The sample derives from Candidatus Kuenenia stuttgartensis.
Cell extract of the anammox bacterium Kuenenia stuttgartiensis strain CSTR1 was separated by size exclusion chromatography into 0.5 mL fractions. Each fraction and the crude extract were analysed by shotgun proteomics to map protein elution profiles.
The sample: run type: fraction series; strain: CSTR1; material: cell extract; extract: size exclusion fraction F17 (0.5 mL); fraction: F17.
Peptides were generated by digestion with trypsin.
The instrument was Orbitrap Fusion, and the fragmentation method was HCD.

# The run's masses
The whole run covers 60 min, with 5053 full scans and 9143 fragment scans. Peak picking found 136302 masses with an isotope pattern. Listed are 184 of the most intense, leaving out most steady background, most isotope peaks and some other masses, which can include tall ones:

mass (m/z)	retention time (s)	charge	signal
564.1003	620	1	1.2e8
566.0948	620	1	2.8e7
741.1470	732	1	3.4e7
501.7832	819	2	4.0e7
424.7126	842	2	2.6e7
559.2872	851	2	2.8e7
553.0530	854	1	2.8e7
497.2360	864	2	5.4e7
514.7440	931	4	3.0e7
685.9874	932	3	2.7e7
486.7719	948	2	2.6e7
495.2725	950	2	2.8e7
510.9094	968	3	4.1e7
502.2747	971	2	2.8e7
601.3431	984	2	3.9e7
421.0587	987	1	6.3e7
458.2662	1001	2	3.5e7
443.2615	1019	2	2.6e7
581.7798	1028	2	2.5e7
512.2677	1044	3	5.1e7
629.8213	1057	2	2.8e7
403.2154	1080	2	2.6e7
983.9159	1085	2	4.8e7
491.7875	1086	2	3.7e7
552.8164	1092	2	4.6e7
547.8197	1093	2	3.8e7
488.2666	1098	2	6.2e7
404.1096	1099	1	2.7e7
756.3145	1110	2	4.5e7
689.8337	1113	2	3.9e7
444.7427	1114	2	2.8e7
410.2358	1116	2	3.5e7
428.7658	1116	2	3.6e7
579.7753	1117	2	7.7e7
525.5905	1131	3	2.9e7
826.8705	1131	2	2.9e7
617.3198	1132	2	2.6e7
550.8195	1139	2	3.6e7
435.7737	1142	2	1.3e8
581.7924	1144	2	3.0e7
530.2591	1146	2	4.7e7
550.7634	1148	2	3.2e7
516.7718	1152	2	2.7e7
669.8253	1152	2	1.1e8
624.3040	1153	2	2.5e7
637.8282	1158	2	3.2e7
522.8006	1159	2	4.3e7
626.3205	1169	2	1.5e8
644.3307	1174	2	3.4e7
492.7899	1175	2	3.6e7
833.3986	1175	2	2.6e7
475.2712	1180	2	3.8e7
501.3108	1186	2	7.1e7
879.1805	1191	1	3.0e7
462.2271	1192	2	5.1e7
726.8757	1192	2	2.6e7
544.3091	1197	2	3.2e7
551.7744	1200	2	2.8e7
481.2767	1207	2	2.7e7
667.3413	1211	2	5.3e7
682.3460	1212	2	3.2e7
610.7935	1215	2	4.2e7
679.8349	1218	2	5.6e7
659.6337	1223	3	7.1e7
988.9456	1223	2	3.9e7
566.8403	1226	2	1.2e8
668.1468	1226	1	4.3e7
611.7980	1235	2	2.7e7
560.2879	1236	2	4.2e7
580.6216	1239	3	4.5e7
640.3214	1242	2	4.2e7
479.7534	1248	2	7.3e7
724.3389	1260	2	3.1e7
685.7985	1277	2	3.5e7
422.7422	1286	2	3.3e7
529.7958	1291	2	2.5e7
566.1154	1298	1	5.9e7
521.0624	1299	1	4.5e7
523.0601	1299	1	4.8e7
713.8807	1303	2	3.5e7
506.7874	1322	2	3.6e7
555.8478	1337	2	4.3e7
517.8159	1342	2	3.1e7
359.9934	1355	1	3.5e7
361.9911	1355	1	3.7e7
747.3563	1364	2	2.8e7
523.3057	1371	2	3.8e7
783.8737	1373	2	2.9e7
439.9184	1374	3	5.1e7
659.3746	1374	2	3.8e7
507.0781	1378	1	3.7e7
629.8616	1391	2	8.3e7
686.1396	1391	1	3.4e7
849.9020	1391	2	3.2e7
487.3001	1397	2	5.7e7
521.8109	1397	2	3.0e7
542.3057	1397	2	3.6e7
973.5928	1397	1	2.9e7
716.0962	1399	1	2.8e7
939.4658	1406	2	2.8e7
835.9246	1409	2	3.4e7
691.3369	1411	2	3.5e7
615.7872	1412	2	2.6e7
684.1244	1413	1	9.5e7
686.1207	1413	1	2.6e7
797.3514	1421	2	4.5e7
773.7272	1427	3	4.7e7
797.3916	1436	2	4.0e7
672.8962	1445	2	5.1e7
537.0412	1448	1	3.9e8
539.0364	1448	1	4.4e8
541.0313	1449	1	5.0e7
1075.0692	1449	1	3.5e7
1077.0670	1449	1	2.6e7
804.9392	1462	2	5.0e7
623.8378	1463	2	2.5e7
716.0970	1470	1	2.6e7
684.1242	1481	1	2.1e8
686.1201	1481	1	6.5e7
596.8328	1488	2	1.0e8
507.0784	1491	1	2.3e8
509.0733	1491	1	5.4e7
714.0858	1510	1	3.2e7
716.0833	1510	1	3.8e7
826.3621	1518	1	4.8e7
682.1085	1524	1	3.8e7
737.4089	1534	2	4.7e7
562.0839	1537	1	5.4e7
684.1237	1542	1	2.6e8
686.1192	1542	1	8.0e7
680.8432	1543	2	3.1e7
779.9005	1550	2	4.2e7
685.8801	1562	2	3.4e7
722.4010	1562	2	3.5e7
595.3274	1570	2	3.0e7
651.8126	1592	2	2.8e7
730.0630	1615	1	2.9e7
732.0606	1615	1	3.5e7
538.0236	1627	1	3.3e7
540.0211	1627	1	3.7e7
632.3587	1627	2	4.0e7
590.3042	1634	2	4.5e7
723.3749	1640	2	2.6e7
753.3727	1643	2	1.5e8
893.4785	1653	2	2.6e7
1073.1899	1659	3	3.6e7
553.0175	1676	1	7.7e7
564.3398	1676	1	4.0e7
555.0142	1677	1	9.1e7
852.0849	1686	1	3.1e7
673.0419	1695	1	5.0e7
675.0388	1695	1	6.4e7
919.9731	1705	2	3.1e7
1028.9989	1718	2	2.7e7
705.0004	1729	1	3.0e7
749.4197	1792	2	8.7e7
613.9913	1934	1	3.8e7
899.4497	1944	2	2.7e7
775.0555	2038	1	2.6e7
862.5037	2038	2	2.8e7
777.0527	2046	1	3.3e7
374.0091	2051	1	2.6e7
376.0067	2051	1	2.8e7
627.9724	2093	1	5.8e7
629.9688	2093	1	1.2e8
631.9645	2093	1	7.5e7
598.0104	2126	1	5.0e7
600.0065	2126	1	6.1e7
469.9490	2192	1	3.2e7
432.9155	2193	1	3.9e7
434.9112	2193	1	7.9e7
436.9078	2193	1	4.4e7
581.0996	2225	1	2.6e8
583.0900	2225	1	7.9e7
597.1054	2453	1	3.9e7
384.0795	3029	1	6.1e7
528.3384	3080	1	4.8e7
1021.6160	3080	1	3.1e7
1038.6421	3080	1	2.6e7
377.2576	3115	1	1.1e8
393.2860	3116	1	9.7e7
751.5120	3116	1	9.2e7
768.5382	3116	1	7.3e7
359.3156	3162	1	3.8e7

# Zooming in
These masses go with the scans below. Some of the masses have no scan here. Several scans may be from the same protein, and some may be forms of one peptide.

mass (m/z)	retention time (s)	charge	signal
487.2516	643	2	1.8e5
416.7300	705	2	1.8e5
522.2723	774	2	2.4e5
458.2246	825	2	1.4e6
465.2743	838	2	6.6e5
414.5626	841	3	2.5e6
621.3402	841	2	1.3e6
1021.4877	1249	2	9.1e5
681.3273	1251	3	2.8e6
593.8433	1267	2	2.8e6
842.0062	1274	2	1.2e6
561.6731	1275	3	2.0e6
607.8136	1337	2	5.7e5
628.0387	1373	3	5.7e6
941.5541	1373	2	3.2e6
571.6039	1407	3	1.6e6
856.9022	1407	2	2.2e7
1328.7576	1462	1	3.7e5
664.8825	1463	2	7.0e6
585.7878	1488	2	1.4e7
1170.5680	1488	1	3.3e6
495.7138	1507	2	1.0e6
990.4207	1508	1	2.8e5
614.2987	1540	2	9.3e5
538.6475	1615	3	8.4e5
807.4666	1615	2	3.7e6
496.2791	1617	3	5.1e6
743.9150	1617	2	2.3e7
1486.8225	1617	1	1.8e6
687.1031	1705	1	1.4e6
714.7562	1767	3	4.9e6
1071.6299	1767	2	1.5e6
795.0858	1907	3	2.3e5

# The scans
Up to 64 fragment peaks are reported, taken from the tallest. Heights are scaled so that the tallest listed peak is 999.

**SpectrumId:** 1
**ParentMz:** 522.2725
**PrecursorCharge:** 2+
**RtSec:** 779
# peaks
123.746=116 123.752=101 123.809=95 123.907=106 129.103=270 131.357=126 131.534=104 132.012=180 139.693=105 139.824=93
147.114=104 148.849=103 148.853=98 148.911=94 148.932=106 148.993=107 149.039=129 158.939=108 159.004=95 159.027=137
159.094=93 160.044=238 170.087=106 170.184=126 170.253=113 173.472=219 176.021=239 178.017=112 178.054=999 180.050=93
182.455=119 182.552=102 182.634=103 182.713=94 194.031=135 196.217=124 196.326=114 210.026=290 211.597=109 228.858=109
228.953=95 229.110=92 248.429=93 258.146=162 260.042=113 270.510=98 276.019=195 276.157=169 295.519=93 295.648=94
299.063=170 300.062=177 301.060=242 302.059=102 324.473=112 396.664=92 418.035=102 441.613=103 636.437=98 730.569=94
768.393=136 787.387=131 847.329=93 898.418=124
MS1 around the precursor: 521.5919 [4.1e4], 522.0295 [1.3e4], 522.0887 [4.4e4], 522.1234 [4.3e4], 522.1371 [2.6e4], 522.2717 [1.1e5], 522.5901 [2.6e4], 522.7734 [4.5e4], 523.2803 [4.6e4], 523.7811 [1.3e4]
Peptide matches: {"KQEGPLDEK": "about even"}
Source protein: Carboxymuconolactone decarboxylase-like domain-containing protein (KsCSTR_20850, Q1Q2W3, Kuenenia stuttgartiensis), if the peptide is right
Peak assignments: 129.103 -> y1-H2O, 147.114 -> y1, 258.146 -> y2-H2O, 276.157 -> y2, 768.393 -> b7, 787.387 -> y7, 898.418 -> y8-NH3

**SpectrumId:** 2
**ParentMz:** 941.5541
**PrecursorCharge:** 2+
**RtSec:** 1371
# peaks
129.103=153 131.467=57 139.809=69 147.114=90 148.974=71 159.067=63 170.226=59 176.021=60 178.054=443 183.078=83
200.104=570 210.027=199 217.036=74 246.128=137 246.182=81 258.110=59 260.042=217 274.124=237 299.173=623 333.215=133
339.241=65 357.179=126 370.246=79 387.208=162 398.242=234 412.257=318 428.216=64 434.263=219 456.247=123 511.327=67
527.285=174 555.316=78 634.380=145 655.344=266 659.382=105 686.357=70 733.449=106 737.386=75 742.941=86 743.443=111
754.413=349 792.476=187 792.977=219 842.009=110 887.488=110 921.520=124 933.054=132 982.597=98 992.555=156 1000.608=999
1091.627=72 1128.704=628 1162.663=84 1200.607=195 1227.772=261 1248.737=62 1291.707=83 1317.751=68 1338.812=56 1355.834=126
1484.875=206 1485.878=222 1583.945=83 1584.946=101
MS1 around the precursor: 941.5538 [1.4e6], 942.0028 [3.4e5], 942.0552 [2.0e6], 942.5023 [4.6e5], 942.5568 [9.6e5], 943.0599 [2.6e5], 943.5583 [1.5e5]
Peptide matches: {"AQVVEQVKPAVVSITSVK": "almost certain"}
Source protein: Probable periplasmic serine endoprotease DegP-like (degP, Q1Q2D9, Kuenenia stuttgartiensis)
Peak assignments: 129.103 -> y1-H2O, 147.114 -> y1, 183.078 -> b2-NH3, 200.104 -> b2, 246.182 -> y2, 258.110 -> int. EQ, 299.173 -> b3, 333.215 -> y3, 357.179 -> int. VEQ, 370.246 -> a4, 398.242 -> b4, 434.263 -> y4, 456.247 -> int. QVVE, 527.285 -> b5, 634.380 -> y6, 655.344 -> b6, 659.382 -> b13-H2O^2, 733.449 -> y7, 737.386 -> b7-NH3, 742.941 -> y14^2, 743.443 -> y14^2+i, 754.413 -> b7, 792.476 -> y15^2, 792.977 -> y15^2+i, 842.009 -> y16^2, 933.054 -> prec-NH3^2, 982.597 -> y10-H2O, 1000.608 -> y10, 1128.704 -> y11, 1227.772 -> y12, 1248.737 -> b12, 1317.751 -> b13-H2O, 1338.812 -> y13-NH3, 1355.834 -> y13, 1484.875 -> y14, 1485.878 -> y14+i, 1583.945 -> y15, 1584.946 -> y15+i

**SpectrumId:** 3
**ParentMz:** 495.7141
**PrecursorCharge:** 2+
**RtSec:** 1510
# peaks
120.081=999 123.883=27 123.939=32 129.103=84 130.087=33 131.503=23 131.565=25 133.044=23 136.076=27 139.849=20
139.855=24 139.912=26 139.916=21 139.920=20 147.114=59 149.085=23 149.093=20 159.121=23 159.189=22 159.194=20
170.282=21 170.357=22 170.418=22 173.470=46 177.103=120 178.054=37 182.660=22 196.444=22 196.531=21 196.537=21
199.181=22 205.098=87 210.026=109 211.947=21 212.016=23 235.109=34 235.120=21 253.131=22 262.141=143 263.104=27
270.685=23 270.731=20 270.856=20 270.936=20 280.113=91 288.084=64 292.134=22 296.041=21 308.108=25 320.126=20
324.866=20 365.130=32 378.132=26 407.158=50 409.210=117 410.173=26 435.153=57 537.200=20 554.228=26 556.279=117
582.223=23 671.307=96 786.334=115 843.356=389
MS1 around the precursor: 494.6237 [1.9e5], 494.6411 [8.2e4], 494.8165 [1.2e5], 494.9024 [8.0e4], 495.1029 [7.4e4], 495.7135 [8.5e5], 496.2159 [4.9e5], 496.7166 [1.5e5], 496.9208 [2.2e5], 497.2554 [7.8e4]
Peptide matches: {"FGDDFFDK": "almost certain"}
Source protein: Probable periplasmic serine endoprotease DegP-like (degP, Q1Q2D9, Kuenenia stuttgartiensis)
Peak assignments: 120.081 -> F immonium, 129.103 -> y1-H2O, 130.087 -> y1-NH3, 147.114 -> y1, 177.103 -> a2, 205.098 -> b2, 235.109 -> int. DF-CO, 262.141 -> y2, 263.104 -> int. DF, 288.084 -> int. GDD, 292.134 -> a3, 320.126 -> b3, 378.132 -> int. DDF, 407.158 -> a4, 409.210 -> y3, 410.173 -> int. DFF, 435.153 -> b4, 554.228 -> a5, 556.279 -> y4, 582.223 -> b5, 671.307 -> y5, 786.334 -> y6, 843.356 -> y7

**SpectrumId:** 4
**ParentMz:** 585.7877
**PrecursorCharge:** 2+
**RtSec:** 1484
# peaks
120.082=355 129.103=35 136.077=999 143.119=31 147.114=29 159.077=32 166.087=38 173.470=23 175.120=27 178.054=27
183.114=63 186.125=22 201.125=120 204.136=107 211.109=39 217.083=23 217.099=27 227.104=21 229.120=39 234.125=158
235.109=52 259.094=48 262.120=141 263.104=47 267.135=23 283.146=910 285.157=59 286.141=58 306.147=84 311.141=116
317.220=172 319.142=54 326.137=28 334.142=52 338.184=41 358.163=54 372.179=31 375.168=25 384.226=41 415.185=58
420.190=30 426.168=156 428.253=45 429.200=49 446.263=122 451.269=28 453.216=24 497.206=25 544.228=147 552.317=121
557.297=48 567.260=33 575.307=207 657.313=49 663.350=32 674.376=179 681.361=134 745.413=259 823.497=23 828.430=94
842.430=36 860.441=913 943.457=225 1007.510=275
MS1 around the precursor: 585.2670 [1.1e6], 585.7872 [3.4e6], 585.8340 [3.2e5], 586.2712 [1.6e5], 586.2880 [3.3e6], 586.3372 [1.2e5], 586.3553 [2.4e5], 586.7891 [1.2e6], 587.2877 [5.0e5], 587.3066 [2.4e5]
Peptide matches: {"YFDAVEELGK": "almost certain"}
Source protein: Carboxymuconolactone decarboxylase-like domain-containing protein (KsCSTR_20850, Q1Q2W3, Kuenenia stuttgartiensis)
Peak assignments: 120.082 -> F immonium, 129.103 -> y1-H2O, 136.077 -> Y immonium, 147.114 -> y1, 186.125 -> y2-H2O, 201.125 -> int. VE-CO, 204.136 -> y2, 211.109 -> int. VE-H2O, 229.120 -> int. VE, 235.109 -> int. FD-CO, 259.094 -> int. EE, 263.104 -> int. FD, 283.146 -> a2, 286.141 -> int. DAV, 311.141 -> b2, 317.220 -> y3, 334.142 -> int. FDA, 358.163 -> int. VEE, 372.179 -> int. EEL, 415.185 -> int. DAVE, 426.168 -> b3, 428.253 -> y4-H2O, 429.200 -> int. AVEE, 446.263 -> y4, 497.206 -> b4, 557.297 -> y5-H2O, 575.307 -> y5, 674.376 -> y6, 745.413 -> y7, 842.430 -> y8-H2O, 860.441 -> y8, 1007.510 -> y9

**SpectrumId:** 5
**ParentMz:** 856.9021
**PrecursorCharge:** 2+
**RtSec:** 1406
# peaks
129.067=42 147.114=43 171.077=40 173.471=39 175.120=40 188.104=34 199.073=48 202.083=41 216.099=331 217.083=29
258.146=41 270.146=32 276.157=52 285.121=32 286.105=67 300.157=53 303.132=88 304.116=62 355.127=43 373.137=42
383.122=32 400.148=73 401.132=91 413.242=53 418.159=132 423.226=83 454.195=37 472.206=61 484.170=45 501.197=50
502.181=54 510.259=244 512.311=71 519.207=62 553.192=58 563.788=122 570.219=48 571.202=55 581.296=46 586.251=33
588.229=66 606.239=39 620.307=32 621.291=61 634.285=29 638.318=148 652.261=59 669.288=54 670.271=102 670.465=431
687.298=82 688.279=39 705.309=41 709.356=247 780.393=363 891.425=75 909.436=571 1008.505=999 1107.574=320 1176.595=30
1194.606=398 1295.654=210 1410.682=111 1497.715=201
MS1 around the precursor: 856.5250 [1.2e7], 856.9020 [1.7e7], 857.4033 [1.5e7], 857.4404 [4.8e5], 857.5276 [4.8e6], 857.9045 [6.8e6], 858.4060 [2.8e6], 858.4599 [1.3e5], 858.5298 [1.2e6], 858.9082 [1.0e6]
Peptide matches: {"TNSDTSVVEAAQSFEK": "almost certain"}
Source protein: Probable periplasmic serine endoprotease DegP-like (degP, Q1Q2D9, Kuenenia stuttgartiensis)
Peak assignments: 147.114 -> y1, 188.104 -> a2, 199.073 -> b2-NH3, 202.083 -> int. NS, 216.099 -> b2, 217.083 -> int. DT, 258.146 -> y2-H2O, 276.157 -> y2, 285.121 -> b3-H2O, 286.105 -> b3-NH3, 300.157 -> int. VEA, 303.132 -> b3, 304.116 -> int. SDT, 400.148 -> b4-H2O, 401.132 -> b4-NH3, 418.159 -> b4, 423.226 -> y3, 501.197 -> b5-H2O, 502.181 -> b5-NH3, 510.259 -> y4, 519.207 -> b5, 588.229 -> b6-H2O, 606.239 -> b6, 620.307 -> y5-H2O, 621.291 -> y5-NH3, 638.318 -> y5, 687.298 -> b7-H2O, 688.279 -> b7-NH3, 705.309 -> b7, 709.356 -> y6, 780.393 -> y7, 891.425 -> y8-H2O, 909.436 -> y8, 1008.505 -> y9, 1107.574 -> y10, 1176.595 -> y11-H2O, 1194.606 -> y11, 1295.654 -> y12, 1410.682 -> y13, 1497.715 -> y14

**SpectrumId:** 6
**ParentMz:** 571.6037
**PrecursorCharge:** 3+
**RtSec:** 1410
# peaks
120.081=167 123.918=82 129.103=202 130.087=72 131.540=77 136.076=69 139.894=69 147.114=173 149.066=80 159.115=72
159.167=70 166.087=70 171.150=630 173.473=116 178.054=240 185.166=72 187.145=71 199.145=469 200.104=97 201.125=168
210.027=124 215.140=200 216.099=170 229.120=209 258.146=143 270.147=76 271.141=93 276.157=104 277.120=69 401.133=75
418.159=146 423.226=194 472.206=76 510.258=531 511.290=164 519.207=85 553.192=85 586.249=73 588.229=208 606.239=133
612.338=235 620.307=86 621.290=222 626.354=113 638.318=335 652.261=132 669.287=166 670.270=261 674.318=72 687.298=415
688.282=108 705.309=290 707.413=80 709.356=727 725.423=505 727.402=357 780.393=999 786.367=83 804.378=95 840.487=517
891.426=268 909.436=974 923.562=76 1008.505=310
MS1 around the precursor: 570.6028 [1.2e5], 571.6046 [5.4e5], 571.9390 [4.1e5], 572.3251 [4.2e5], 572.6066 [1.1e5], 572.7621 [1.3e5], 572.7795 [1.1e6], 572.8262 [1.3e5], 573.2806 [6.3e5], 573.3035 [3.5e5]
Same neutral mass as scan 5, in a different charge state and at about the same time. The peaks in common include scan 5's y2, y3, y4, y5, y6, y7, y8 and y9.
Peptide matches: {"TNSDTSVVEAAQSFEK": "almost certain"}
Source protein: Probable periplasmic serine endoprotease DegP-like (degP, Q1Q2D9, Kuenenia stuttgartiensis)
Peak assignments: 120.081 -> F immonium, 129.103 -> y1-H2O, 130.087 -> y1-NH3, 147.114 -> y1, 171.150 -> int. VV-CO, 199.145 -> int. VV, 200.104 -> int. AQ, 201.125 -> int. VE-CO, 216.099 -> b2, 229.120 -> int. VE, 258.146 -> y2-H2O, 271.141 -> int. AAQ, 276.157 -> y2, 277.120 -> int. FE, 401.133 -> b4-NH3, 418.159 -> b4, 423.226 -> y3, 510.258 -> y4, 519.207 -> b5, 588.229 -> b6-H2O, 606.239 -> b6, 620.307 -> y5-H2O, 621.290 -> y5-NH3, 638.318 -> y5, 687.298 -> b7-H2O, 688.282 -> b7-NH3, 705.309 -> b7, 709.356 -> y6, 780.393 -> y7, 786.367 -> b8-H2O, 804.378 -> b8, 891.426 -> y8-H2O, 909.436 -> y8, 1008.505 -> y9

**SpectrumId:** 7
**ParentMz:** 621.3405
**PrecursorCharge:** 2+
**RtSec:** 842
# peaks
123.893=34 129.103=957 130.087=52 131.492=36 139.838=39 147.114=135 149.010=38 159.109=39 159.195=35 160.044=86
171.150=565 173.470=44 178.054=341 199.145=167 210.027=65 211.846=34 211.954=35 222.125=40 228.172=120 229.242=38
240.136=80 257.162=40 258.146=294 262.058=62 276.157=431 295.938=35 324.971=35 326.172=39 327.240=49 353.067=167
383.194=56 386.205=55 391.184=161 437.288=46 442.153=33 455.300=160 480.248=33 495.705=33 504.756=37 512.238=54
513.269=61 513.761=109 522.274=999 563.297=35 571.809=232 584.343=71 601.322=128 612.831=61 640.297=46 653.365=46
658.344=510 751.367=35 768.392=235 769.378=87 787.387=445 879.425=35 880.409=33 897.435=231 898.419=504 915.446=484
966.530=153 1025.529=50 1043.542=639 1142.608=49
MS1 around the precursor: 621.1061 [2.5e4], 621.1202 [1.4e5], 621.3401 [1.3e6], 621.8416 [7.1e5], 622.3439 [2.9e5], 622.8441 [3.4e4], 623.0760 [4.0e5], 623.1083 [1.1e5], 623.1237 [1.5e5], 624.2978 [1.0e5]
Peptide matches: {"VVKQEGPLDEK": "almost certain"}
Source protein: Carboxymuconolactone decarboxylase-like domain-containing protein (KsCSTR_20850, Q1Q2W3, Kuenenia stuttgartiensis)
Peak assignments: 129.103 -> y1-H2O, 130.087 -> y1-NH3, 147.114 -> y1, 171.150 -> a2, 199.145 -> b2, 228.172 -> int. VK, 257.162 -> int. KQ, 258.146 -> y2-H2O, 276.157 -> y2, 326.172 -> int. PLD, 327.240 -> b3, 383.194 -> int. GPLD, 386.205 -> int. KQE, 391.184 -> y3, 437.288 -> b4-H2O, 455.300 -> b4, 513.269 -> y9-H2O^2, 513.761 -> y9-NH3^2, 522.274 -> y9^2, 563.297 -> y10-NH3^2, 571.809 -> y10^2, 584.343 -> b5, 601.322 -> y5, 612.831 -> prec-NH3^2, 658.344 -> y6, 769.378 -> y7-H2O, 787.387 -> y7, 897.435 -> y8-H2O, 898.419 -> y8-NH3, 915.446 -> y8, 966.530 -> b9, 1025.529 -> y9-H2O, 1043.542 -> y9, 1142.608 -> y10

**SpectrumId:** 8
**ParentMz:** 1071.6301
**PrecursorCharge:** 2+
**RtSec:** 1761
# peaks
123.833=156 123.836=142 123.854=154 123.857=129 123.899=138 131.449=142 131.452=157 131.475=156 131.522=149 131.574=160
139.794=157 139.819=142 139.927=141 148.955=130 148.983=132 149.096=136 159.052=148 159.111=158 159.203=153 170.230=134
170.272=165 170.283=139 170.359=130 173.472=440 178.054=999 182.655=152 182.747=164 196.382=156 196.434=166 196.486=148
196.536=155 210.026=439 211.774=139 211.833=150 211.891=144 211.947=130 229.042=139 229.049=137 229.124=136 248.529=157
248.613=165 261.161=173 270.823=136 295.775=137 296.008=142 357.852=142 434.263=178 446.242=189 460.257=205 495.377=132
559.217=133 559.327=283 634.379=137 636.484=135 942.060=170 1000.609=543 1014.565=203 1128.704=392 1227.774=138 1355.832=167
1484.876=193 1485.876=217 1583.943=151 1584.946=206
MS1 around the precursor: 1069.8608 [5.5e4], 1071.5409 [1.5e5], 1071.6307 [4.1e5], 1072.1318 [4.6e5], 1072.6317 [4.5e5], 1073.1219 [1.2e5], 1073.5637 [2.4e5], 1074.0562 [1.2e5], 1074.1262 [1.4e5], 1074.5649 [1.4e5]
Relative to scan 2, this peptide measures about 260.15 Da heavier. The peaks in common include scan 2's y4, y6, y10, y11, y12, y13, y14 and y15. Moved by the same mass: scan 2's b2 to 460.257 (b4 here), b3 to 559.327 (b5 here), b7 to 1014.565 (b9 here).
Peptide matches: {"IFAQVVEQVKPAVVSITSVK": "almost certain"}
Source protein: Probable periplasmic serine endoprotease DegP-like (degP, Q1Q2D9, Kuenenia stuttgartiensis)
Peak assignments: 261.161 -> b2, 434.263 -> y4, 446.242 -> int. FAQV, 460.257 -> b4, 559.327 -> b5, 634.379 -> y6, 1000.609 -> y10, 1014.565 -> b9, 1128.704 -> y11, 1227.774 -> y12, 1355.832 -> y13, 1484.876 -> y14, 1485.876 -> y14+i, 1583.943 -> y15, 1584.946 -> y15+i

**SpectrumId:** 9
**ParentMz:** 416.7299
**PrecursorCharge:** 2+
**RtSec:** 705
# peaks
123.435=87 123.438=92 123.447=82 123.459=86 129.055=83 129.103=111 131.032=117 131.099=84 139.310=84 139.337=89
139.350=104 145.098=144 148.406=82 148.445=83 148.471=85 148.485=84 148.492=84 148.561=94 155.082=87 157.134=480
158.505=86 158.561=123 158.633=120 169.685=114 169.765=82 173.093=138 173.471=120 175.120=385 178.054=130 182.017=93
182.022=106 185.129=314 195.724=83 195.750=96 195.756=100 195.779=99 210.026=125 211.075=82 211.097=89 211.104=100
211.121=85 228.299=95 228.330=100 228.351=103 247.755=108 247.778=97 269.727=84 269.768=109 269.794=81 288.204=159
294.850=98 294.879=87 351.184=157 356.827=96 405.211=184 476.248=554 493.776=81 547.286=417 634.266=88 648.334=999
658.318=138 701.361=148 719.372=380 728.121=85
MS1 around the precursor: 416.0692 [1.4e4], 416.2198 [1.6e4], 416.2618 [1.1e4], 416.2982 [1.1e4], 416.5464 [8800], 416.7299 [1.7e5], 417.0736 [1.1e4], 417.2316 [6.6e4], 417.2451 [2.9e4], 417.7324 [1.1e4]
Peptide matches: {"LATAATER": "almost certain"}
Source protein: Carboxymuconolactone decarboxylase-like domain-containing protein (KsCSTR_20850, Q1Q2W3, Kuenenia stuttgartiensis)
Peak assignments: 145.098 -> int. AT-CO, 155.082 -> int. AT-H2O, 157.134 -> a2, 173.093 -> int. AT, 175.120 -> y1, 185.129 -> b2, 351.184 -> y7-H2O^2, 405.211 -> y3, 476.248 -> y4, 547.286 -> y5, 648.334 -> y6, 701.361 -> y7-H2O, 719.372 -> y7

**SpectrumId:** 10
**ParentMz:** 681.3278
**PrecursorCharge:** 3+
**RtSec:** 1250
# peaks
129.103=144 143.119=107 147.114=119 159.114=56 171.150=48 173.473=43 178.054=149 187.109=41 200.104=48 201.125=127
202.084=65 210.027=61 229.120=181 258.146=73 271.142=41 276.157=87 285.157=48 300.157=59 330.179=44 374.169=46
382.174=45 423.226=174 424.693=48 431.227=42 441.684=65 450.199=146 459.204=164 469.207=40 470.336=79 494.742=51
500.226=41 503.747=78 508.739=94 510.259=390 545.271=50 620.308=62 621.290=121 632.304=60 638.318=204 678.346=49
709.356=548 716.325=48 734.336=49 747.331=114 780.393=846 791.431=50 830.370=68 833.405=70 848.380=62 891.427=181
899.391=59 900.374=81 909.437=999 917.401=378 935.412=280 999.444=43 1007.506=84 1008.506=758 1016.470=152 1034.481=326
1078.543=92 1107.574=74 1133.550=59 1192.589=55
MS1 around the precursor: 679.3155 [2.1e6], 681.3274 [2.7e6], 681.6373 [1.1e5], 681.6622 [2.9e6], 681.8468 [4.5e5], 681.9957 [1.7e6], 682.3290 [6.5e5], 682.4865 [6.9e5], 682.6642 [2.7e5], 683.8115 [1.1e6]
Compared with scan 5, this peptide measures about 329.17 Da heavier. Shared peaks include that scan's y3, y4, y5, y6, y7, y8, y9 and y10. Moved by the same mass: that scan's b2 to 545.271 (b5 here), b3 to 632.304 (b6 here), b4 to 747.331 (b7 here), b5 to 848.380 (b8 here), b6 to 935.412 (b9 here).
Peptide matches: {"SNKTNSDTSVVEAAQSFEK": "almost certain"}
Source protein: Probable periplasmic serine endoprotease DegP-like (degP, Q1Q2D9, Kuenenia stuttgartiensis)
Peak assignments: 129.103 -> y1-H2O, 147.114 -> y1, 159.114 -> int. SV-CO, 187.109 -> int. SV, 200.104 -> int. AQ, 201.125 -> int. VE-CO, 202.084 -> b2, 229.120 -> int. VE, 258.146 -> y2-H2O, 271.142 -> int. AAQ, 276.157 -> y2, 300.157 -> int. VEA, 330.179 -> b3, 374.169 -> b7^2, 423.226 -> y3, 424.693 -> b8^2, 431.227 -> b4, 459.204 -> b9-H2O^2, 508.739 -> b10-H2O^2, 510.259 -> y4, 545.271 -> b5, 620.308 -> y5-H2O, 621.290 -> y5-NH3, 632.304 -> b6, 638.318 -> y5, 709.356 -> y6, 747.331 -> b7, 780.393 -> y7, 830.370 -> b8-H2O, 848.380 -> b8, 891.427 -> y8-H2O, 909.437 -> y8, 917.401 -> b9-H2O, 935.412 -> b9, 1008.506 -> y9, 1016.470 -> b10-H2O, 1034.481 -> b10, 1107.574 -> y10, 1133.550 -> b11

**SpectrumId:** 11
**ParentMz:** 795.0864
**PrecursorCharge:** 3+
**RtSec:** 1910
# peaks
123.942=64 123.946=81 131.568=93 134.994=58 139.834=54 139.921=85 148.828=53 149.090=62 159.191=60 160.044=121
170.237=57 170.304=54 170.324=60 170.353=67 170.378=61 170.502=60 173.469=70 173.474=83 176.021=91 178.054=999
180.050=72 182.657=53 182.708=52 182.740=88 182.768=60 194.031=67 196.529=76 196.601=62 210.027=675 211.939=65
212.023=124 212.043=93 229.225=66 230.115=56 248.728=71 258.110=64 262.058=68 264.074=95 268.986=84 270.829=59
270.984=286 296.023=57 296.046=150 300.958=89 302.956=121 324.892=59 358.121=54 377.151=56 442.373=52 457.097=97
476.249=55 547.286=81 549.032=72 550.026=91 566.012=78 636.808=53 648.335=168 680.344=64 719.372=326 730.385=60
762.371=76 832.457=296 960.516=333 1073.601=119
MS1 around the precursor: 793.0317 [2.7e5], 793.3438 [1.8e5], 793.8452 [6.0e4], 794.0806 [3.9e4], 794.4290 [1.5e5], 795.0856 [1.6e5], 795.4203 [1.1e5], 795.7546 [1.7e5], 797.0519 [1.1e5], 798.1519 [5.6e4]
Relative to scan 9, the neutral mass is about 1550.79 Da heavier. Shared peaks include that scan's y4, y5, y6 and y7.
Peptide matches: {"QEGPLDEKTAQLIQLATAATER": "highly likely"}
Source protein: Carboxymuconolactone decarboxylase-like domain-containing protein (KsCSTR_20850, Q1Q2W3, Kuenenia stuttgartiensis)
Peak assignments: 230.115 -> a2, 258.110 -> b2, 476.249 -> y4, 547.286 -> y5, 648.335 -> y6, 719.372 -> y7, 832.457 -> y8, 960.516 -> y9, 1073.601 -> y10

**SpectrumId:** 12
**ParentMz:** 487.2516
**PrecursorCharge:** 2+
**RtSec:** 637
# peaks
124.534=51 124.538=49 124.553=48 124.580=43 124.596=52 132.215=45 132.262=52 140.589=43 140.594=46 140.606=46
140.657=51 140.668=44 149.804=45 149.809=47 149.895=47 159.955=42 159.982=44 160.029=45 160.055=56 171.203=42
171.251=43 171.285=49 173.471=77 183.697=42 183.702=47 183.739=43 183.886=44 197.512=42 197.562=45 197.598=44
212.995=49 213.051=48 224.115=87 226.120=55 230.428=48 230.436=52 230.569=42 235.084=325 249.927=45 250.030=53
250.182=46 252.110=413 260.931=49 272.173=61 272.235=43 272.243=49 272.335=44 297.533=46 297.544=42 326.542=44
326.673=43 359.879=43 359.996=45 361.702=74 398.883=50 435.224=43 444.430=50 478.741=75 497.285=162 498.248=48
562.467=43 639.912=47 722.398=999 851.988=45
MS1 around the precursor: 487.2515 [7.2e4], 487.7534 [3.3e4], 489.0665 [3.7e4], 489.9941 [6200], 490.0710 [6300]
Peptide matches: unassigned

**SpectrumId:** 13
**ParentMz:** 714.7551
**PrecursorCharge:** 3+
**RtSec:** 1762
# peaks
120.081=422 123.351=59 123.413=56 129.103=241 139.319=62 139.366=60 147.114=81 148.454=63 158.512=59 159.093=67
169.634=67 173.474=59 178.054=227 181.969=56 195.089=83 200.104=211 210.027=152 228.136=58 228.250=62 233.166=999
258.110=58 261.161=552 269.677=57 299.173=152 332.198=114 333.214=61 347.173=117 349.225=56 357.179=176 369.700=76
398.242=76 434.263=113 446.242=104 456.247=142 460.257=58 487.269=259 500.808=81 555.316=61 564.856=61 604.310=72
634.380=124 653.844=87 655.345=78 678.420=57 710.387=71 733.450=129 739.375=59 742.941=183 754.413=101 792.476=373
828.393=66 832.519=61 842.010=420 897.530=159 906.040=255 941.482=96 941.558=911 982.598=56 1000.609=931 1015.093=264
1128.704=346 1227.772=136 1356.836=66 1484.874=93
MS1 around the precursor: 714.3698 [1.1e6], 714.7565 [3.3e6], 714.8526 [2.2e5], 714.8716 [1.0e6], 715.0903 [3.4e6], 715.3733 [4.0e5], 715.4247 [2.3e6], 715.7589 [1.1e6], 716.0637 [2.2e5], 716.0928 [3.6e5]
The same neutral mass as scan 8, in a different charge state and at about the same time. The peaks in common include scan 8's b2, b4, y4, y6, y10, y11, y12 and y14.
Peptide matches: {"IFAQVVEQVKPAVVSITSVK": "almost certain"}
Source protein: Probable periplasmic serine endoprotease DegP-like (degP, Q1Q2D9, Kuenenia stuttgartiensis)
Peak assignments: 120.081 -> F immonium, 129.103 -> y1-H2O, 147.114 -> y1, 200.104 -> int. AQ, 228.136 -> int. QV, 233.166 -> a2, 258.110 -> int. EQ, 261.161 -> b2, 299.173 -> int. AQV, 332.198 -> b3, 333.214 -> y3, 347.173 -> int. FAQ, 357.179 -> int. VEQ, 398.242 -> int. AQVV, 434.263 -> y4, 446.242 -> int. FAQV, 456.247 -> int. QVVE, 460.257 -> b4, 500.808 -> y10^2, 564.856 -> y11^2, 634.380 -> y6, 678.420 -> y13^2, 733.450 -> y7, 742.941 -> y14^2, 792.476 -> y15^2, 832.519 -> y8, 842.010 -> y16^2, 897.530 -> y17-NH3^2, 906.040 -> y17^2, 941.558 -> y18^2, 982.598 -> y10-H2O, 1000.609 -> y10, 1015.093 -> y19^2, 1128.704 -> y11, 1227.772 -> y12, 1484.874 -> y14

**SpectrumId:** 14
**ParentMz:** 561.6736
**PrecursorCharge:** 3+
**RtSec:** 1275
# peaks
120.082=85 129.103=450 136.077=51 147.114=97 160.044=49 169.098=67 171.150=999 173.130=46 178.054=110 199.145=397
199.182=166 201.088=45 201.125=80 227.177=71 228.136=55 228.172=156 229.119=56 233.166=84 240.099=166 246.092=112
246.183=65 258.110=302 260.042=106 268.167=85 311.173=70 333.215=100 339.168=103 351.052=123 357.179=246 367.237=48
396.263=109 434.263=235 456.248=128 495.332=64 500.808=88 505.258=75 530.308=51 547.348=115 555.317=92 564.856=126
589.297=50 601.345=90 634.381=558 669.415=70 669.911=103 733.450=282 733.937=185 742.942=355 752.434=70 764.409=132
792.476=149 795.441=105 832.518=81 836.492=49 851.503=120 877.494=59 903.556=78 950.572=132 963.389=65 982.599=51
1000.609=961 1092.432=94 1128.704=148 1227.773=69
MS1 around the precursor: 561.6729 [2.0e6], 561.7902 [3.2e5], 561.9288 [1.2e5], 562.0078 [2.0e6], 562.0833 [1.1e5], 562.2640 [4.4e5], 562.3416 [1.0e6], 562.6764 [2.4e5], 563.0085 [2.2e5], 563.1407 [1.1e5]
Against scan 2, the neutral mass is about 199.09 Da lighter. The peaks in common include scan 2's y4, y6, y7, y10, y11, y12, y14^2 and y15^2. Moved by the same mass: scan 2's b4 to 199.145 (b2 here), b6 to 456.248 (b4 here), b7 to 555.317 (b5 here).
Peptide matches: {"VVEQVKPAVVSITSVK": "almost certain"}
Source protein: Probable periplasmic serine endoprotease DegP-like (degP, Q1Q2D9, Kuenenia stuttgartiensis)
Peak assignments: 129.103 -> y1-H2O, 147.114 -> y1, 169.098 -> int. PA, 171.150 -> a2, 173.130 -> int. SI-CO, 199.145 -> b2, 201.125 -> int. SI, 228.136 -> int. QV, 228.172 -> y2-H2O, 229.119 -> int. VE, 240.099 -> int. EQ-H2O, 246.183 -> y2, 258.110 -> int. EQ, 268.167 -> int. PAV, 333.215 -> y3, 339.168 -> int. VEQ-H2O, 357.179 -> int. VEQ, 367.237 -> int. PAVV, 396.263 -> int. VKPA, 434.263 -> y4, 456.248 -> b4, 500.808 -> y10^2, 547.348 -> y5, 555.317 -> b5, 564.856 -> y11^2, 634.381 -> y6, 669.415 -> y13-H2O^2, 669.911 -> y13-NH3^2, 733.450 -> y7, 733.937 -> y14-H2O^2, 742.942 -> y14^2, 792.476 -> y15^2, 832.518 -> y8, 851.503 -> b8, 903.556 -> y9, 950.572 -> b9, 982.599 -> y10-H2O, 1000.609 -> y10, 1128.704 -> y11, 1227.773 -> y12

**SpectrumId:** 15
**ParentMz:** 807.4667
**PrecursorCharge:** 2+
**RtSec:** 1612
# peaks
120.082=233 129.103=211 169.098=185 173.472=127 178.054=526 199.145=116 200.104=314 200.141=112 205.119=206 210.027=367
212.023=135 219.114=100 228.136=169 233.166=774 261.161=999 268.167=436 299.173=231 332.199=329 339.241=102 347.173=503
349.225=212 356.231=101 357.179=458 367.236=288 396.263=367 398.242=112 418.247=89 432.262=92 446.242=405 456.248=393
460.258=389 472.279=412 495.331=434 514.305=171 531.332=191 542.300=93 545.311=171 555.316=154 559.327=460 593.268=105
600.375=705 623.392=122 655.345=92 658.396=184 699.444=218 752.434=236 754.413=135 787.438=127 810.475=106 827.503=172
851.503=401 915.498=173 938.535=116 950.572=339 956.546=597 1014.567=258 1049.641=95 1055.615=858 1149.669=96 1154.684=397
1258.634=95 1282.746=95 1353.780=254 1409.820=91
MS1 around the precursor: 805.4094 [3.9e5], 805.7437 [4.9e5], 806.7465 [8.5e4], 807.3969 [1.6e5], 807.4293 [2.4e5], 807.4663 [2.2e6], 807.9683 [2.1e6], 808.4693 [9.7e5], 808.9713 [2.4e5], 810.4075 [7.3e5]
Against scan 13, the neutral mass is about 528.32 Da lighter. Recurring here: scan 13's b2, b3 and b4. Shifted by that mass: that scan's y7 to 205.119 (y2 here), y10 to 472.279 (y5 here), y11 to 600.375 (y6 here), y12 to 699.444 (y7 here), y14 to 956.546 (y9 here).
Peptide matches: {"IFAQVVEQVKPAVVS": "almost certain"}
Source protein: Probable periplasmic serine endoprotease DegP-like (degP, Q1Q2D9, Kuenenia stuttgartiensis)
Peak assignments: 120.082 -> F immonium, 169.098 -> int. PA, 199.145 -> int. VV, 200.104 -> int. AQ, 200.141 -> int. QV-CO, 205.119 -> y2, 219.114 -> int. FA, 228.136 -> int. QV, 233.166 -> a2, 261.161 -> b2, 268.167 -> int. PAV, 299.173 -> int. AQV, 332.199 -> b3, 347.173 -> int. FAQ, 356.231 -> int. QVK, 357.179 -> int. VEQ, 367.236 -> int. PAVV, 396.263 -> int. VKPA, 398.242 -> int. AQVV, 432.262 -> a4, 446.242 -> int. FAQV, 456.248 -> int. QVVE, 460.258 -> b4, 472.279 -> y5, 531.332 -> a5, 542.300 -> b5-NH3, 559.327 -> b5, 600.375 -> y6, 658.396 -> b6, 699.444 -> y7, 787.438 -> b7, 810.475 -> y8-NH3, 827.503 -> y8, 915.498 -> b8, 938.535 -> y9-H2O, 956.546 -> y9, 1014.567 -> b9, 1055.615 -> y10, 1154.684 -> y11, 1282.746 -> y12, 1353.780 -> y13, 1409.820 -> b13

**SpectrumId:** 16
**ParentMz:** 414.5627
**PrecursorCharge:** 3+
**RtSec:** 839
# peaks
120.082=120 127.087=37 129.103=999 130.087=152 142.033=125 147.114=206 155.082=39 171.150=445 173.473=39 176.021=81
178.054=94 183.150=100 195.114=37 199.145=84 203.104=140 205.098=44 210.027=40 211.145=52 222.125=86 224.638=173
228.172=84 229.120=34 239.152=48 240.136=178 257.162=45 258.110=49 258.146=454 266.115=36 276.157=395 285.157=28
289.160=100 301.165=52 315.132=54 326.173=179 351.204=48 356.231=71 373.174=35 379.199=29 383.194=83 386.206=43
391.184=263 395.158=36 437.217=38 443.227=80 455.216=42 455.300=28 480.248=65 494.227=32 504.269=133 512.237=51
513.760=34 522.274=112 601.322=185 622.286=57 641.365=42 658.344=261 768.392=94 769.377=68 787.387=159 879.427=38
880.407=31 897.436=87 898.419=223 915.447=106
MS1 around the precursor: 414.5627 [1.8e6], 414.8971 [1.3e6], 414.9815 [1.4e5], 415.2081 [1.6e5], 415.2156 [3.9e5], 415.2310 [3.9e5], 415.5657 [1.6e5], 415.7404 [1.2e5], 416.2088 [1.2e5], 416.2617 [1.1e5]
The same neutral mass as scan 7, in a different charge state and at about the same time. The peaks in common include that scan's y1, y2, y3, y5, y6, y7, y8 and y9^2.
Peptide matches: {"VVKQEGPLDEK": "almost certain"}
Source protein: Carboxymuconolactone decarboxylase-like domain-containing protein (KsCSTR_20850, Q1Q2W3, Kuenenia stuttgartiensis)
Peak assignments: 127.087 -> int. GP-CO, 129.103 -> y1-H2O, 130.087 -> y1-NH3, 147.114 -> y1, 155.082 -> int. GP, 171.150 -> a2, 183.150 -> int. PL-CO, 199.145 -> b2, 211.145 -> int. PL, 228.172 -> int. VK, 229.120 -> int. LD, 257.162 -> int. KQ, 258.110 -> int. QE, 258.146 -> y2-H2O, 276.157 -> y2, 301.165 -> y5^2, 315.132 -> int. QEG, 326.173 -> int. PLD, 356.231 -> int. VKQ, 373.174 -> y3-H2O, 383.194 -> int. GPLD, 386.206 -> int. KQE, 391.184 -> y3, 443.227 -> int. KQEG, 455.216 -> int. PLDE, 455.300 -> b4, 504.269 -> y4, 513.760 -> y9-NH3^2, 522.274 -> y9^2, 601.322 -> y5, 641.365 -> b6, 658.344 -> y6, 769.377 -> y7-H2O, 787.387 -> y7, 897.436 -> y8-H2O, 898.419 -> y8-NH3, 915.447 -> y8

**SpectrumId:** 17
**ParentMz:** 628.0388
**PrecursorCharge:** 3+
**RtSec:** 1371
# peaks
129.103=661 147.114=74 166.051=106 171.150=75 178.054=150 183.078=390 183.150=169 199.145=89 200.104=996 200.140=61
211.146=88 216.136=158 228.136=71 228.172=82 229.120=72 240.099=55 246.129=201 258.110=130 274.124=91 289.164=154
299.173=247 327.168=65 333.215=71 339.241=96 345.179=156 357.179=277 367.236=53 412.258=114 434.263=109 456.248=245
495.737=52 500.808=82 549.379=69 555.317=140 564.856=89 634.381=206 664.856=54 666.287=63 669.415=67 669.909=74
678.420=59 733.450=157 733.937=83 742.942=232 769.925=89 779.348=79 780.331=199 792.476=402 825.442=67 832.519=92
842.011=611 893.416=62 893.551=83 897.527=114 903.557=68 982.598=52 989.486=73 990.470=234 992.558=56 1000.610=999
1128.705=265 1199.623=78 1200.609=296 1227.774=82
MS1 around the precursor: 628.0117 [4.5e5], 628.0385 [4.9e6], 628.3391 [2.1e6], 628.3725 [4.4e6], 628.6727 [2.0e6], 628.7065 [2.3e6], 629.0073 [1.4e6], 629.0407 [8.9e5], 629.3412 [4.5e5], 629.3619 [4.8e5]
The same neutral mass as scan 2, in a different charge state and at about the same time. The peaks in common include that scan's y6, y7, y10, y11, y12, y14^2, y15^2 and y16^2.
Peptide matches: {"AQVVEQVKPAVVSITSVK": "almost certain"}
Source protein: Probable periplasmic serine endoprotease DegP-like (degP, Q1Q2D9, Kuenenia stuttgartiensis)
Peak assignments: 129.103 -> y1-H2O, 147.114 -> y1, 171.150 -> int. VV-CO, 183.078 -> b2-NH3, 199.145 -> int. VV, 200.104 -> b2, 200.140 -> int. QV-CO, 228.136 -> int. QV, 228.172 -> y2-H2O, 229.120 -> int. VE, 240.099 -> int. EQ-H2O, 258.110 -> int. EQ, 299.173 -> b3, 333.215 -> y3, 357.179 -> int. VEQ, 367.236 -> int. PAVV, 434.263 -> y4, 456.248 -> int. QVVE, 500.808 -> y10^2, 564.856 -> y11^2, 634.381 -> y6, 669.415 -> y13-H2O^2, 669.909 -> y13-NH3^2, 678.420 -> y13^2, 733.450 -> y7, 733.937 -> y14-H2O^2, 742.942 -> y14^2, 792.476 -> y15^2, 832.519 -> y8, 842.011 -> y16^2, 897.527 -> y17-NH3^2, 903.557 -> y9, 982.598 -> y10-H2O, 1000.610 -> y10, 1128.705 -> y11, 1227.774 -> y12

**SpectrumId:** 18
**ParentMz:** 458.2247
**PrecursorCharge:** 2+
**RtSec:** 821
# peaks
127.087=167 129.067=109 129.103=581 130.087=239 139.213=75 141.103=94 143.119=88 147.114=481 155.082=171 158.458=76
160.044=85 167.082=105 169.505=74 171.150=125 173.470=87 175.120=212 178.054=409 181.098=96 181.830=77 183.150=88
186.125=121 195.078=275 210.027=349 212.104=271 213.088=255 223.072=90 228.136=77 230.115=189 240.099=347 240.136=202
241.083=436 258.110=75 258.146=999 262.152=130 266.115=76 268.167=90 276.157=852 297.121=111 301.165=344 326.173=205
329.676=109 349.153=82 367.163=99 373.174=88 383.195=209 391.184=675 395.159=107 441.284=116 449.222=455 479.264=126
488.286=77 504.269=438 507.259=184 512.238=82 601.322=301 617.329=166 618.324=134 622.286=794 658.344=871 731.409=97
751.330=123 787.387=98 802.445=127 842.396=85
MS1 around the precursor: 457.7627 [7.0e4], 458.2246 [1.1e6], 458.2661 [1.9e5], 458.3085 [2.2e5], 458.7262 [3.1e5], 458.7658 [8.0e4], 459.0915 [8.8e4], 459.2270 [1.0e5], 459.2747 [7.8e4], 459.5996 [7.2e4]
Against scan 16, the neutral mass is about 326.23 Da lighter. Recurring here: that scan's y1, y2, y3, y4, y5, y5^2, y6 and y7.
Peptide matches: {"QEGPLDEK": "almost certain"}
Source protein: Carboxymuconolactone decarboxylase-like domain-containing protein (KsCSTR_20850, Q1Q2W3, Kuenenia stuttgartiensis)
Peak assignments: 127.087 -> int. GP-CO, 129.103 -> y1-H2O, 130.087 -> y1-NH3, 147.114 -> y1, 155.082 -> int. GP, 230.115 -> a2, 240.099 -> b2-H2O, 241.083 -> b2-NH3, 258.110 -> b2, 258.146 -> y2-H2O, 268.167 -> int. GPL, 276.157 -> y2, 297.121 -> b3-H2O, 301.165 -> y5^2, 326.173 -> int. PLD, 329.676 -> y6^2, 373.174 -> y3-H2O, 383.195 -> int. GPLD, 391.184 -> y3, 395.159 -> b4-NH3, 449.222 -> prec-H2O^2, 504.269 -> y4, 507.259 -> b5-H2O, 601.322 -> y5, 622.286 -> b6-H2O, 658.344 -> y6, 751.330 -> b7-H2O, 787.387 -> y7

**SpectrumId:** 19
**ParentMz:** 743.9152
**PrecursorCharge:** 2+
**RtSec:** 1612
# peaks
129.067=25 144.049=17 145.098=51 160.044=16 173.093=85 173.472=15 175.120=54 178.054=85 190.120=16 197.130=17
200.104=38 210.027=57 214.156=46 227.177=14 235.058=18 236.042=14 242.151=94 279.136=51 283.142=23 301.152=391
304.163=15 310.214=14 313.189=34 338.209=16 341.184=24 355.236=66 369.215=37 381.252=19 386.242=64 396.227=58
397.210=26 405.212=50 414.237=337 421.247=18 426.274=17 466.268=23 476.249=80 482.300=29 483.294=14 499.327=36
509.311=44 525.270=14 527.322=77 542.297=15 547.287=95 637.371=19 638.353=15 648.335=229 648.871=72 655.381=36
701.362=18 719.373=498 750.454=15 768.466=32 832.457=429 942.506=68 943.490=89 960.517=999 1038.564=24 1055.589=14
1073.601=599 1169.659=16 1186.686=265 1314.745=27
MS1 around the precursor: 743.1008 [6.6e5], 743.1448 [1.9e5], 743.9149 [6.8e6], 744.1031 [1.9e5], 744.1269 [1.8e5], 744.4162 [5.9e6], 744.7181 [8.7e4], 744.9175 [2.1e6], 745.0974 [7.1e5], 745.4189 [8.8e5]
Compared with scan 9, this peptide measures about 654.37 Da heavier. Shared peaks include that scan's y1, y3, y4, y5, y6 and y7.
Peptide matches: {"TAQLIQLATAATER": "almost certain"}
Source protein: Carboxymuconolactone decarboxylase-like domain-containing protein (KsCSTR_20850, Q1Q2W3, Kuenenia stuttgartiensis)
Peak assignments: 145.098 -> a2, 173.093 -> b2, 175.120 -> y1, 200.104 -> int. AQ, 214.156 -> int. QL-CO, 227.177 -> int. LI, 242.151 -> int. QL, 283.142 -> b3-H2O, 301.152 -> b3, 304.163 -> y2, 313.189 -> int. AQL, 355.236 -> int. QLI, 386.242 -> a4, 396.227 -> b4-H2O, 397.210 -> b4-NH3, 405.212 -> y3, 414.237 -> b4, 426.274 -> int. AQLI, 476.249 -> y4, 483.294 -> int. QLIQ, 499.327 -> a5, 509.311 -> b5-H2O, 527.322 -> b5, 547.287 -> y5, 637.371 -> b6-H2O, 638.353 -> b6-NH3, 648.335 -> y6, 648.871 -> y12-H2O^2, 655.381 -> b6, 701.362 -> y7-H2O, 719.373 -> y7, 750.454 -> b7-H2O, 768.466 -> b7, 832.457 -> y8, 942.506 -> y9-H2O, 943.490 -> y9-NH3, 960.517 -> y9, 1055.589 -> y10-H2O, 1073.601 -> y10, 1169.659 -> y11-NH3, 1186.686 -> y11, 1314.745 -> y12

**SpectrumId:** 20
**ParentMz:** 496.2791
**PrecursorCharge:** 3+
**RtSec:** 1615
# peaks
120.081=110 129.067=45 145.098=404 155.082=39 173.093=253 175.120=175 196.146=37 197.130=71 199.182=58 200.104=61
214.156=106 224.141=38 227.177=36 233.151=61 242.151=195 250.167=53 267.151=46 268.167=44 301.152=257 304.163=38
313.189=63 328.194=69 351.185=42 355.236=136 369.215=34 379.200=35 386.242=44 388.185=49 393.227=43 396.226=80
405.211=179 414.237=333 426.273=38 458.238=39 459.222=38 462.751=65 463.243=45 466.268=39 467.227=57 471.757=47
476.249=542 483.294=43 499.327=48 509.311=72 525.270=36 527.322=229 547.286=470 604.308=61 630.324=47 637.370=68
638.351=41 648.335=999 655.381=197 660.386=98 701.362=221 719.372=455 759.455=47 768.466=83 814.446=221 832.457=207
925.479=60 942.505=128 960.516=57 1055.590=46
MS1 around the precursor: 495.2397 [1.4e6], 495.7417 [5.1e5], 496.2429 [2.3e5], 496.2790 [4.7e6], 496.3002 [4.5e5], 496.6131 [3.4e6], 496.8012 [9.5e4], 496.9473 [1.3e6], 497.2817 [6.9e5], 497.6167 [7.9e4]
Same neutral mass as scan 19, in a different charge state and at about the same time. The peaks in common include scan 19's y2, y3, y4, y5, y6, y7, y8 and y9.
Peptide matches: {"TAQLIQLATAATER": "almost certain"}
Source protein: Carboxymuconolactone decarboxylase-like domain-containing protein (KsCSTR_20850, Q1Q2W3, Kuenenia stuttgartiensis)
Peak assignments: 145.098 -> a2, 155.082 -> b2-H2O, 173.093 -> b2, 175.120 -> y1, 199.182 -> int. LI-CO, 200.104 -> int. AQ, 214.156 -> int. QL-CO, 227.177 -> int. LI, 242.151 -> int. QL, 301.152 -> b3, 304.163 -> y2, 313.189 -> int. AQL, 351.185 -> y7-H2O^2, 355.236 -> int. QLI, 386.242 -> a4, 388.185 -> y3-NH3, 396.226 -> b4-H2O, 405.211 -> y3, 414.237 -> b4, 426.273 -> int. AQLI, 458.238 -> y4-H2O, 459.222 -> y4-NH3, 471.757 -> y9-H2O^2, 476.249 -> y4, 483.294 -> int. QLIQ, 499.327 -> a5, 509.311 -> b5-H2O, 527.322 -> b5, 547.286 -> y5, 630.324 -> y6-H2O, 637.370 -> b6-H2O, 638.351 -> b6-NH3, 648.335 -> y6, 655.381 -> b6, 701.362 -> y7-H2O, 719.372 -> y7, 768.466 -> b7, 814.446 -> y8-H2O, 832.457 -> y8, 942.505 -> y9-H2O, 960.516 -> y9, 1055.590 -> y10-H2O

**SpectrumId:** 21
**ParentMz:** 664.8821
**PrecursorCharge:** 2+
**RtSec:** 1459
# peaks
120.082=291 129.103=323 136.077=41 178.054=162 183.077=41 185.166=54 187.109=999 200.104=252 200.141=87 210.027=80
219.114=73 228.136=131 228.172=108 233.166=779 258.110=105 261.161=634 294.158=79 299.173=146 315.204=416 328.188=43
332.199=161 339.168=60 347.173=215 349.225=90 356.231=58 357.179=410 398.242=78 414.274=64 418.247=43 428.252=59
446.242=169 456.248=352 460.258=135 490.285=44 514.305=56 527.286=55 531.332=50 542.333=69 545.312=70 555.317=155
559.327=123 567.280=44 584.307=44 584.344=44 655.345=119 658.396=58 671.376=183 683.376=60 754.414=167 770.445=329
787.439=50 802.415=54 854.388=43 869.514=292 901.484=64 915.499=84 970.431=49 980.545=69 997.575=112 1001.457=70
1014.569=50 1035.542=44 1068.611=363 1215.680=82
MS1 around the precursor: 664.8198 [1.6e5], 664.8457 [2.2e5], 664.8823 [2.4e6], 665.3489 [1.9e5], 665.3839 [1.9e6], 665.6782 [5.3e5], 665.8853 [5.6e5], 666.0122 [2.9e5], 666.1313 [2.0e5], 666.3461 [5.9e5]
Compared with scan 15, the neutral mass is about 285.17 Da lighter. The peaks in common include that scan's b2, b3, b4, b5, b6, b7, b8 and b9. Moved by the same mass: that scan's y5 to 187.109 (y2 here), y6 to 315.204 (y3 here), y7 to 414.274 (y4 here), y8 to 542.333 (y5 here), y9 to 671.376 (y6 here).
Peptide matches: {"IFAQVVEQVKPA": "almost certain"}
Source protein: Probable periplasmic serine endoprotease DegP-like (degP, Q1Q2D9, Kuenenia stuttgartiensis)
Peak assignments: 120.082 -> F immonium, 187.109 -> y2, 200.104 -> int. AQ, 200.141 -> int. QV-CO, 219.114 -> int. FA, 228.136 -> int. QV, 228.172 -> int. VK, 233.166 -> a2, 258.110 -> int. EQ, 261.161 -> b2, 299.173 -> int. AQV, 315.204 -> y3, 328.188 -> int. VVE, 332.199 -> b3, 339.168 -> int. VEQ-H2O, 347.173 -> int. FAQ, 356.231 -> int. QVK, 357.179 -> int. VEQ, 398.242 -> int. AQVV, 414.274 -> y4, 446.242 -> int. FAQV, 456.248 -> int. QVVE, 460.258 -> b4, 490.285 -> y9-H2O^2, 531.332 -> a5, 542.333 -> y5, 559.327 -> b5, 658.396 -> b6, 671.376 -> y6, 770.445 -> y7, 787.439 -> b7, 869.514 -> y8, 915.499 -> b8, 980.545 -> y9-NH3, 997.575 -> y9, 1014.569 -> b9, 1068.611 -> y10, 1215.680 -> y11

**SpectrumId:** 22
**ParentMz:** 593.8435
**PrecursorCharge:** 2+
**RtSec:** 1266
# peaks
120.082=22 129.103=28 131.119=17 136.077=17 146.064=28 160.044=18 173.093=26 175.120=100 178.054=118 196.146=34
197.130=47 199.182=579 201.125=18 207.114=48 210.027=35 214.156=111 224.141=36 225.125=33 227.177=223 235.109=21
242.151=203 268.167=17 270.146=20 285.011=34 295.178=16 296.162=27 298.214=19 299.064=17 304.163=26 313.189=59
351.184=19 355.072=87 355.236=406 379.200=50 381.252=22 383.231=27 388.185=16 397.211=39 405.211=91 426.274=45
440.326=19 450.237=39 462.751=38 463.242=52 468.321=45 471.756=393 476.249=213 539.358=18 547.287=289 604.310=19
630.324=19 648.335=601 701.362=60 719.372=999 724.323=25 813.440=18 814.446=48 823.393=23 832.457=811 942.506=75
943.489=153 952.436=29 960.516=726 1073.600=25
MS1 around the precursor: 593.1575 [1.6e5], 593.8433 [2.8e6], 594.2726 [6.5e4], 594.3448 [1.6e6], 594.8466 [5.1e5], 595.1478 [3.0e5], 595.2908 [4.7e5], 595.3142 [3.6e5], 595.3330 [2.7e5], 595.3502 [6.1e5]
Compared with scan 20, the neutral mass is about 300.14 Da lighter. Shared peaks include that scan's y2, y3, y4, y5, y6, y7, y8 and y9. Shifted by that mass: scan 20's b5 to 227.177 (b2 here), b6 to 355.236 (b3 here), b7 to 468.321 (b4 here).
Peptide matches: {"LIQLATAATER": "almost certain"}
Source protein: Carboxymuconolactone decarboxylase-like domain-containing protein (KsCSTR_20850, Q1Q2W3, Kuenenia stuttgartiensis)
Peak assignments: 173.093 -> int. AT, 175.120 -> y1, 199.182 -> a2, 214.156 -> int. IQ-CO, 227.177 -> b2, 242.151 -> int. IQ, 304.163 -> y2, 313.189 -> int. QLA, 351.184 -> y7-H2O^2, 355.236 -> b3, 388.185 -> y3-NH3, 405.211 -> y3, 426.274 -> int. IQLA, 440.326 -> a4, 468.321 -> b4, 471.756 -> y9-H2O^2, 476.249 -> y4, 539.358 -> b5, 547.287 -> y5, 630.324 -> y6-H2O, 648.335 -> y6, 701.362 -> y7-H2O, 719.372 -> y7, 814.446 -> y8-H2O, 832.457 -> y8, 942.506 -> y9-H2O, 943.489 -> y9-NH3, 960.516 -> y9, 1073.600 -> y10

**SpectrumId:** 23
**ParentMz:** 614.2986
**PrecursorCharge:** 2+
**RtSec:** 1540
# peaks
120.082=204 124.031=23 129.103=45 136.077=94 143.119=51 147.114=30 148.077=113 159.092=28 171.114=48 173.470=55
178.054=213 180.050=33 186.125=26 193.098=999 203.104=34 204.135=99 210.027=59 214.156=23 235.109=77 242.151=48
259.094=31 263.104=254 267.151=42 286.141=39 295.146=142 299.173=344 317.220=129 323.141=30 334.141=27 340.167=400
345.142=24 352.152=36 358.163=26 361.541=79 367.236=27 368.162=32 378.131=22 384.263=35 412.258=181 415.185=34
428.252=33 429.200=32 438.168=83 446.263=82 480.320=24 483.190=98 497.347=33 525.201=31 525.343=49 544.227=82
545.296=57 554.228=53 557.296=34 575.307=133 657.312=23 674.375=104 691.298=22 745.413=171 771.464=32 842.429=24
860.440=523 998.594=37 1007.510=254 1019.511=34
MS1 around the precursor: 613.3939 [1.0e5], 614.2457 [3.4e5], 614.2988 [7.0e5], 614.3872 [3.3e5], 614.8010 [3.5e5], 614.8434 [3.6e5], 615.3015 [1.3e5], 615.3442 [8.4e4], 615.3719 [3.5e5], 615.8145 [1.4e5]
Against scan 4, the neutral mass is about 57.02 Da heavier. The peaks in common include scan 4's y2, y3, y4, y5, y6, y7, y8 and y9. Moved by the same mass: that scan's b2 to 368.162, b3 to 483.190, b4 to 554.228.
Peptide matches: {"(cam)-YFDAVEELGK": "highly likely"}
Source protein: Carboxymuconolactone decarboxylase-like domain-containing protein (KsCSTR_20850, Q1Q2W3, Kuenenia stuttgartiensis)
Peak assignments: 120.082 -> F immonium, 129.103 -> y1-H2O, 136.077 -> Y immonium, 143.119 -> int. AV-CO, 147.114 -> y1, 171.114 -> int. AV, 186.125 -> y2-H2O, 193.098 -> a1, 204.135 -> y2, 235.109 -> int. FD-CO, 259.094 -> int. EE, 263.104 -> int. FD, 286.141 -> int. DAV, 317.220 -> y3, 334.141 -> int. FDA, 340.167 -> a2, 358.163 -> int. VEE, 368.162 -> b2, 415.185 -> int. DAVE, 428.252 -> y4-H2O, 429.200 -> int. AVEE, 446.263 -> y4, 483.190 -> b3, 554.228 -> b4, 557.296 -> y5-H2O, 575.307 -> y5, 674.375 -> y6, 745.413 -> y7, 842.429 -> y8-H2O, 860.440 -> y8, 1007.510 -> y9

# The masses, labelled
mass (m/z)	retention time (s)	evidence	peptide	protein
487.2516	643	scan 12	not assigned	-
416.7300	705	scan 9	LATAATER	Carboxymuconolactone decarboxylase-like domain-containing protein (Q1Q2W3)
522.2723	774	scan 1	KQEGPLDEK (uncertain)	Carboxymuconolactone decarboxylase-like domain-containing protein (Q1Q2W3), if the peptide is right
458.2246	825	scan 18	QEGPLDEK	Carboxymuconolactone decarboxylase-like domain-containing protein (Q1Q2W3)
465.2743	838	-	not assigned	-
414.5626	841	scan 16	VVKQEGPLDEK	Carboxymuconolactone decarboxylase-like domain-containing protein (Q1Q2W3)
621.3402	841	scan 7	VVKQEGPLDEK	Carboxymuconolactone decarboxylase-like domain-containing protein (Q1Q2W3)
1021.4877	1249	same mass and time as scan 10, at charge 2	SNKTNSDTSVVEAAQSFEK	degP
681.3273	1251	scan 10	SNKTNSDTSVVEAAQSFEK	degP
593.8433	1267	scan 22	LIQLATAATER	Carboxymuconolactone decarboxylase-like domain-containing protein (Q1Q2W3)
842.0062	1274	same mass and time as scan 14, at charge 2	VVEQVKPAVVSITSVK	degP
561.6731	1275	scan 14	VVEQVKPAVVSITSVK	degP
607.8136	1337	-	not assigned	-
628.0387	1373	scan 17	AQVVEQVKPAVVSITSVK	degP
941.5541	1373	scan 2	AQVVEQVKPAVVSITSVK	degP
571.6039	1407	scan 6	TNSDTSVVEAAQSFEK	degP
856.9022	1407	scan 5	TNSDTSVVEAAQSFEK	degP
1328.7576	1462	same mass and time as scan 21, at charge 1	IFAQVVEQVKPA	degP
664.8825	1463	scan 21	IFAQVVEQVKPA	degP
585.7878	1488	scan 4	YFDAVEELGK	Carboxymuconolactone decarboxylase-like domain-containing protein (Q1Q2W3)
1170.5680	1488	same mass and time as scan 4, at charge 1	YFDAVEELGK	Carboxymuconolactone decarboxylase-like domain-containing protein (Q1Q2W3)
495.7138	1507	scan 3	FGDDFFDK	degP
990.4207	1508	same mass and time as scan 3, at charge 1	FGDDFFDK	degP
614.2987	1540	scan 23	(cam)-YFDAVEELGK	Carboxymuconolactone decarboxylase-like domain-containing protein (Q1Q2W3)
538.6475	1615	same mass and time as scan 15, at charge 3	IFAQVVEQVKPAVVS	degP
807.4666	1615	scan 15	IFAQVVEQVKPAVVS	degP
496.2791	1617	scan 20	TAQLIQLATAATER	Carboxymuconolactone decarboxylase-like domain-containing protein (Q1Q2W3)
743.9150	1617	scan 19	TAQLIQLATAATER	Carboxymuconolactone decarboxylase-like domain-containing protein (Q1Q2W3)
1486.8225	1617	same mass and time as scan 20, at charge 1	TAQLIQLATAATER	Carboxymuconolactone decarboxylase-like domain-containing protein (Q1Q2W3)
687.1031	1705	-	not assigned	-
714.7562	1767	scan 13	IFAQVVEQVKPAVVSITSVK	degP
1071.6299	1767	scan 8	IFAQVVEQVKPAVVSITSVK	degP
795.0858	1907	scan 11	QEGPLDEKTAQLIQLATAATER	Carboxymuconolactone decarboxylase-like domain-containing protein (Q1Q2W3)

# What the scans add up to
- Scans 2, 3, 5, 6, 8, 10, 13, 14, 15, 17 and 21: 8 peptides of Probable periplasmic serine endoprotease DegP-like (degP, Q1Q2D9, Kuenenia stuttgartiensis). These scans cover residues 35-73 and 110-117 of its 512 residues.
- Scans 4, 7, 9, 11, 16, 18, 19, 20, 22 and 23: 7 peptides of Carboxymuconolactone decarboxylase-like domain-containing protein (KsCSTR_20850, Q1Q2W3, Kuenenia stuttgartiensis). These scans cover residues 20-54 of its 108 residues. Scan 1 may belong here too.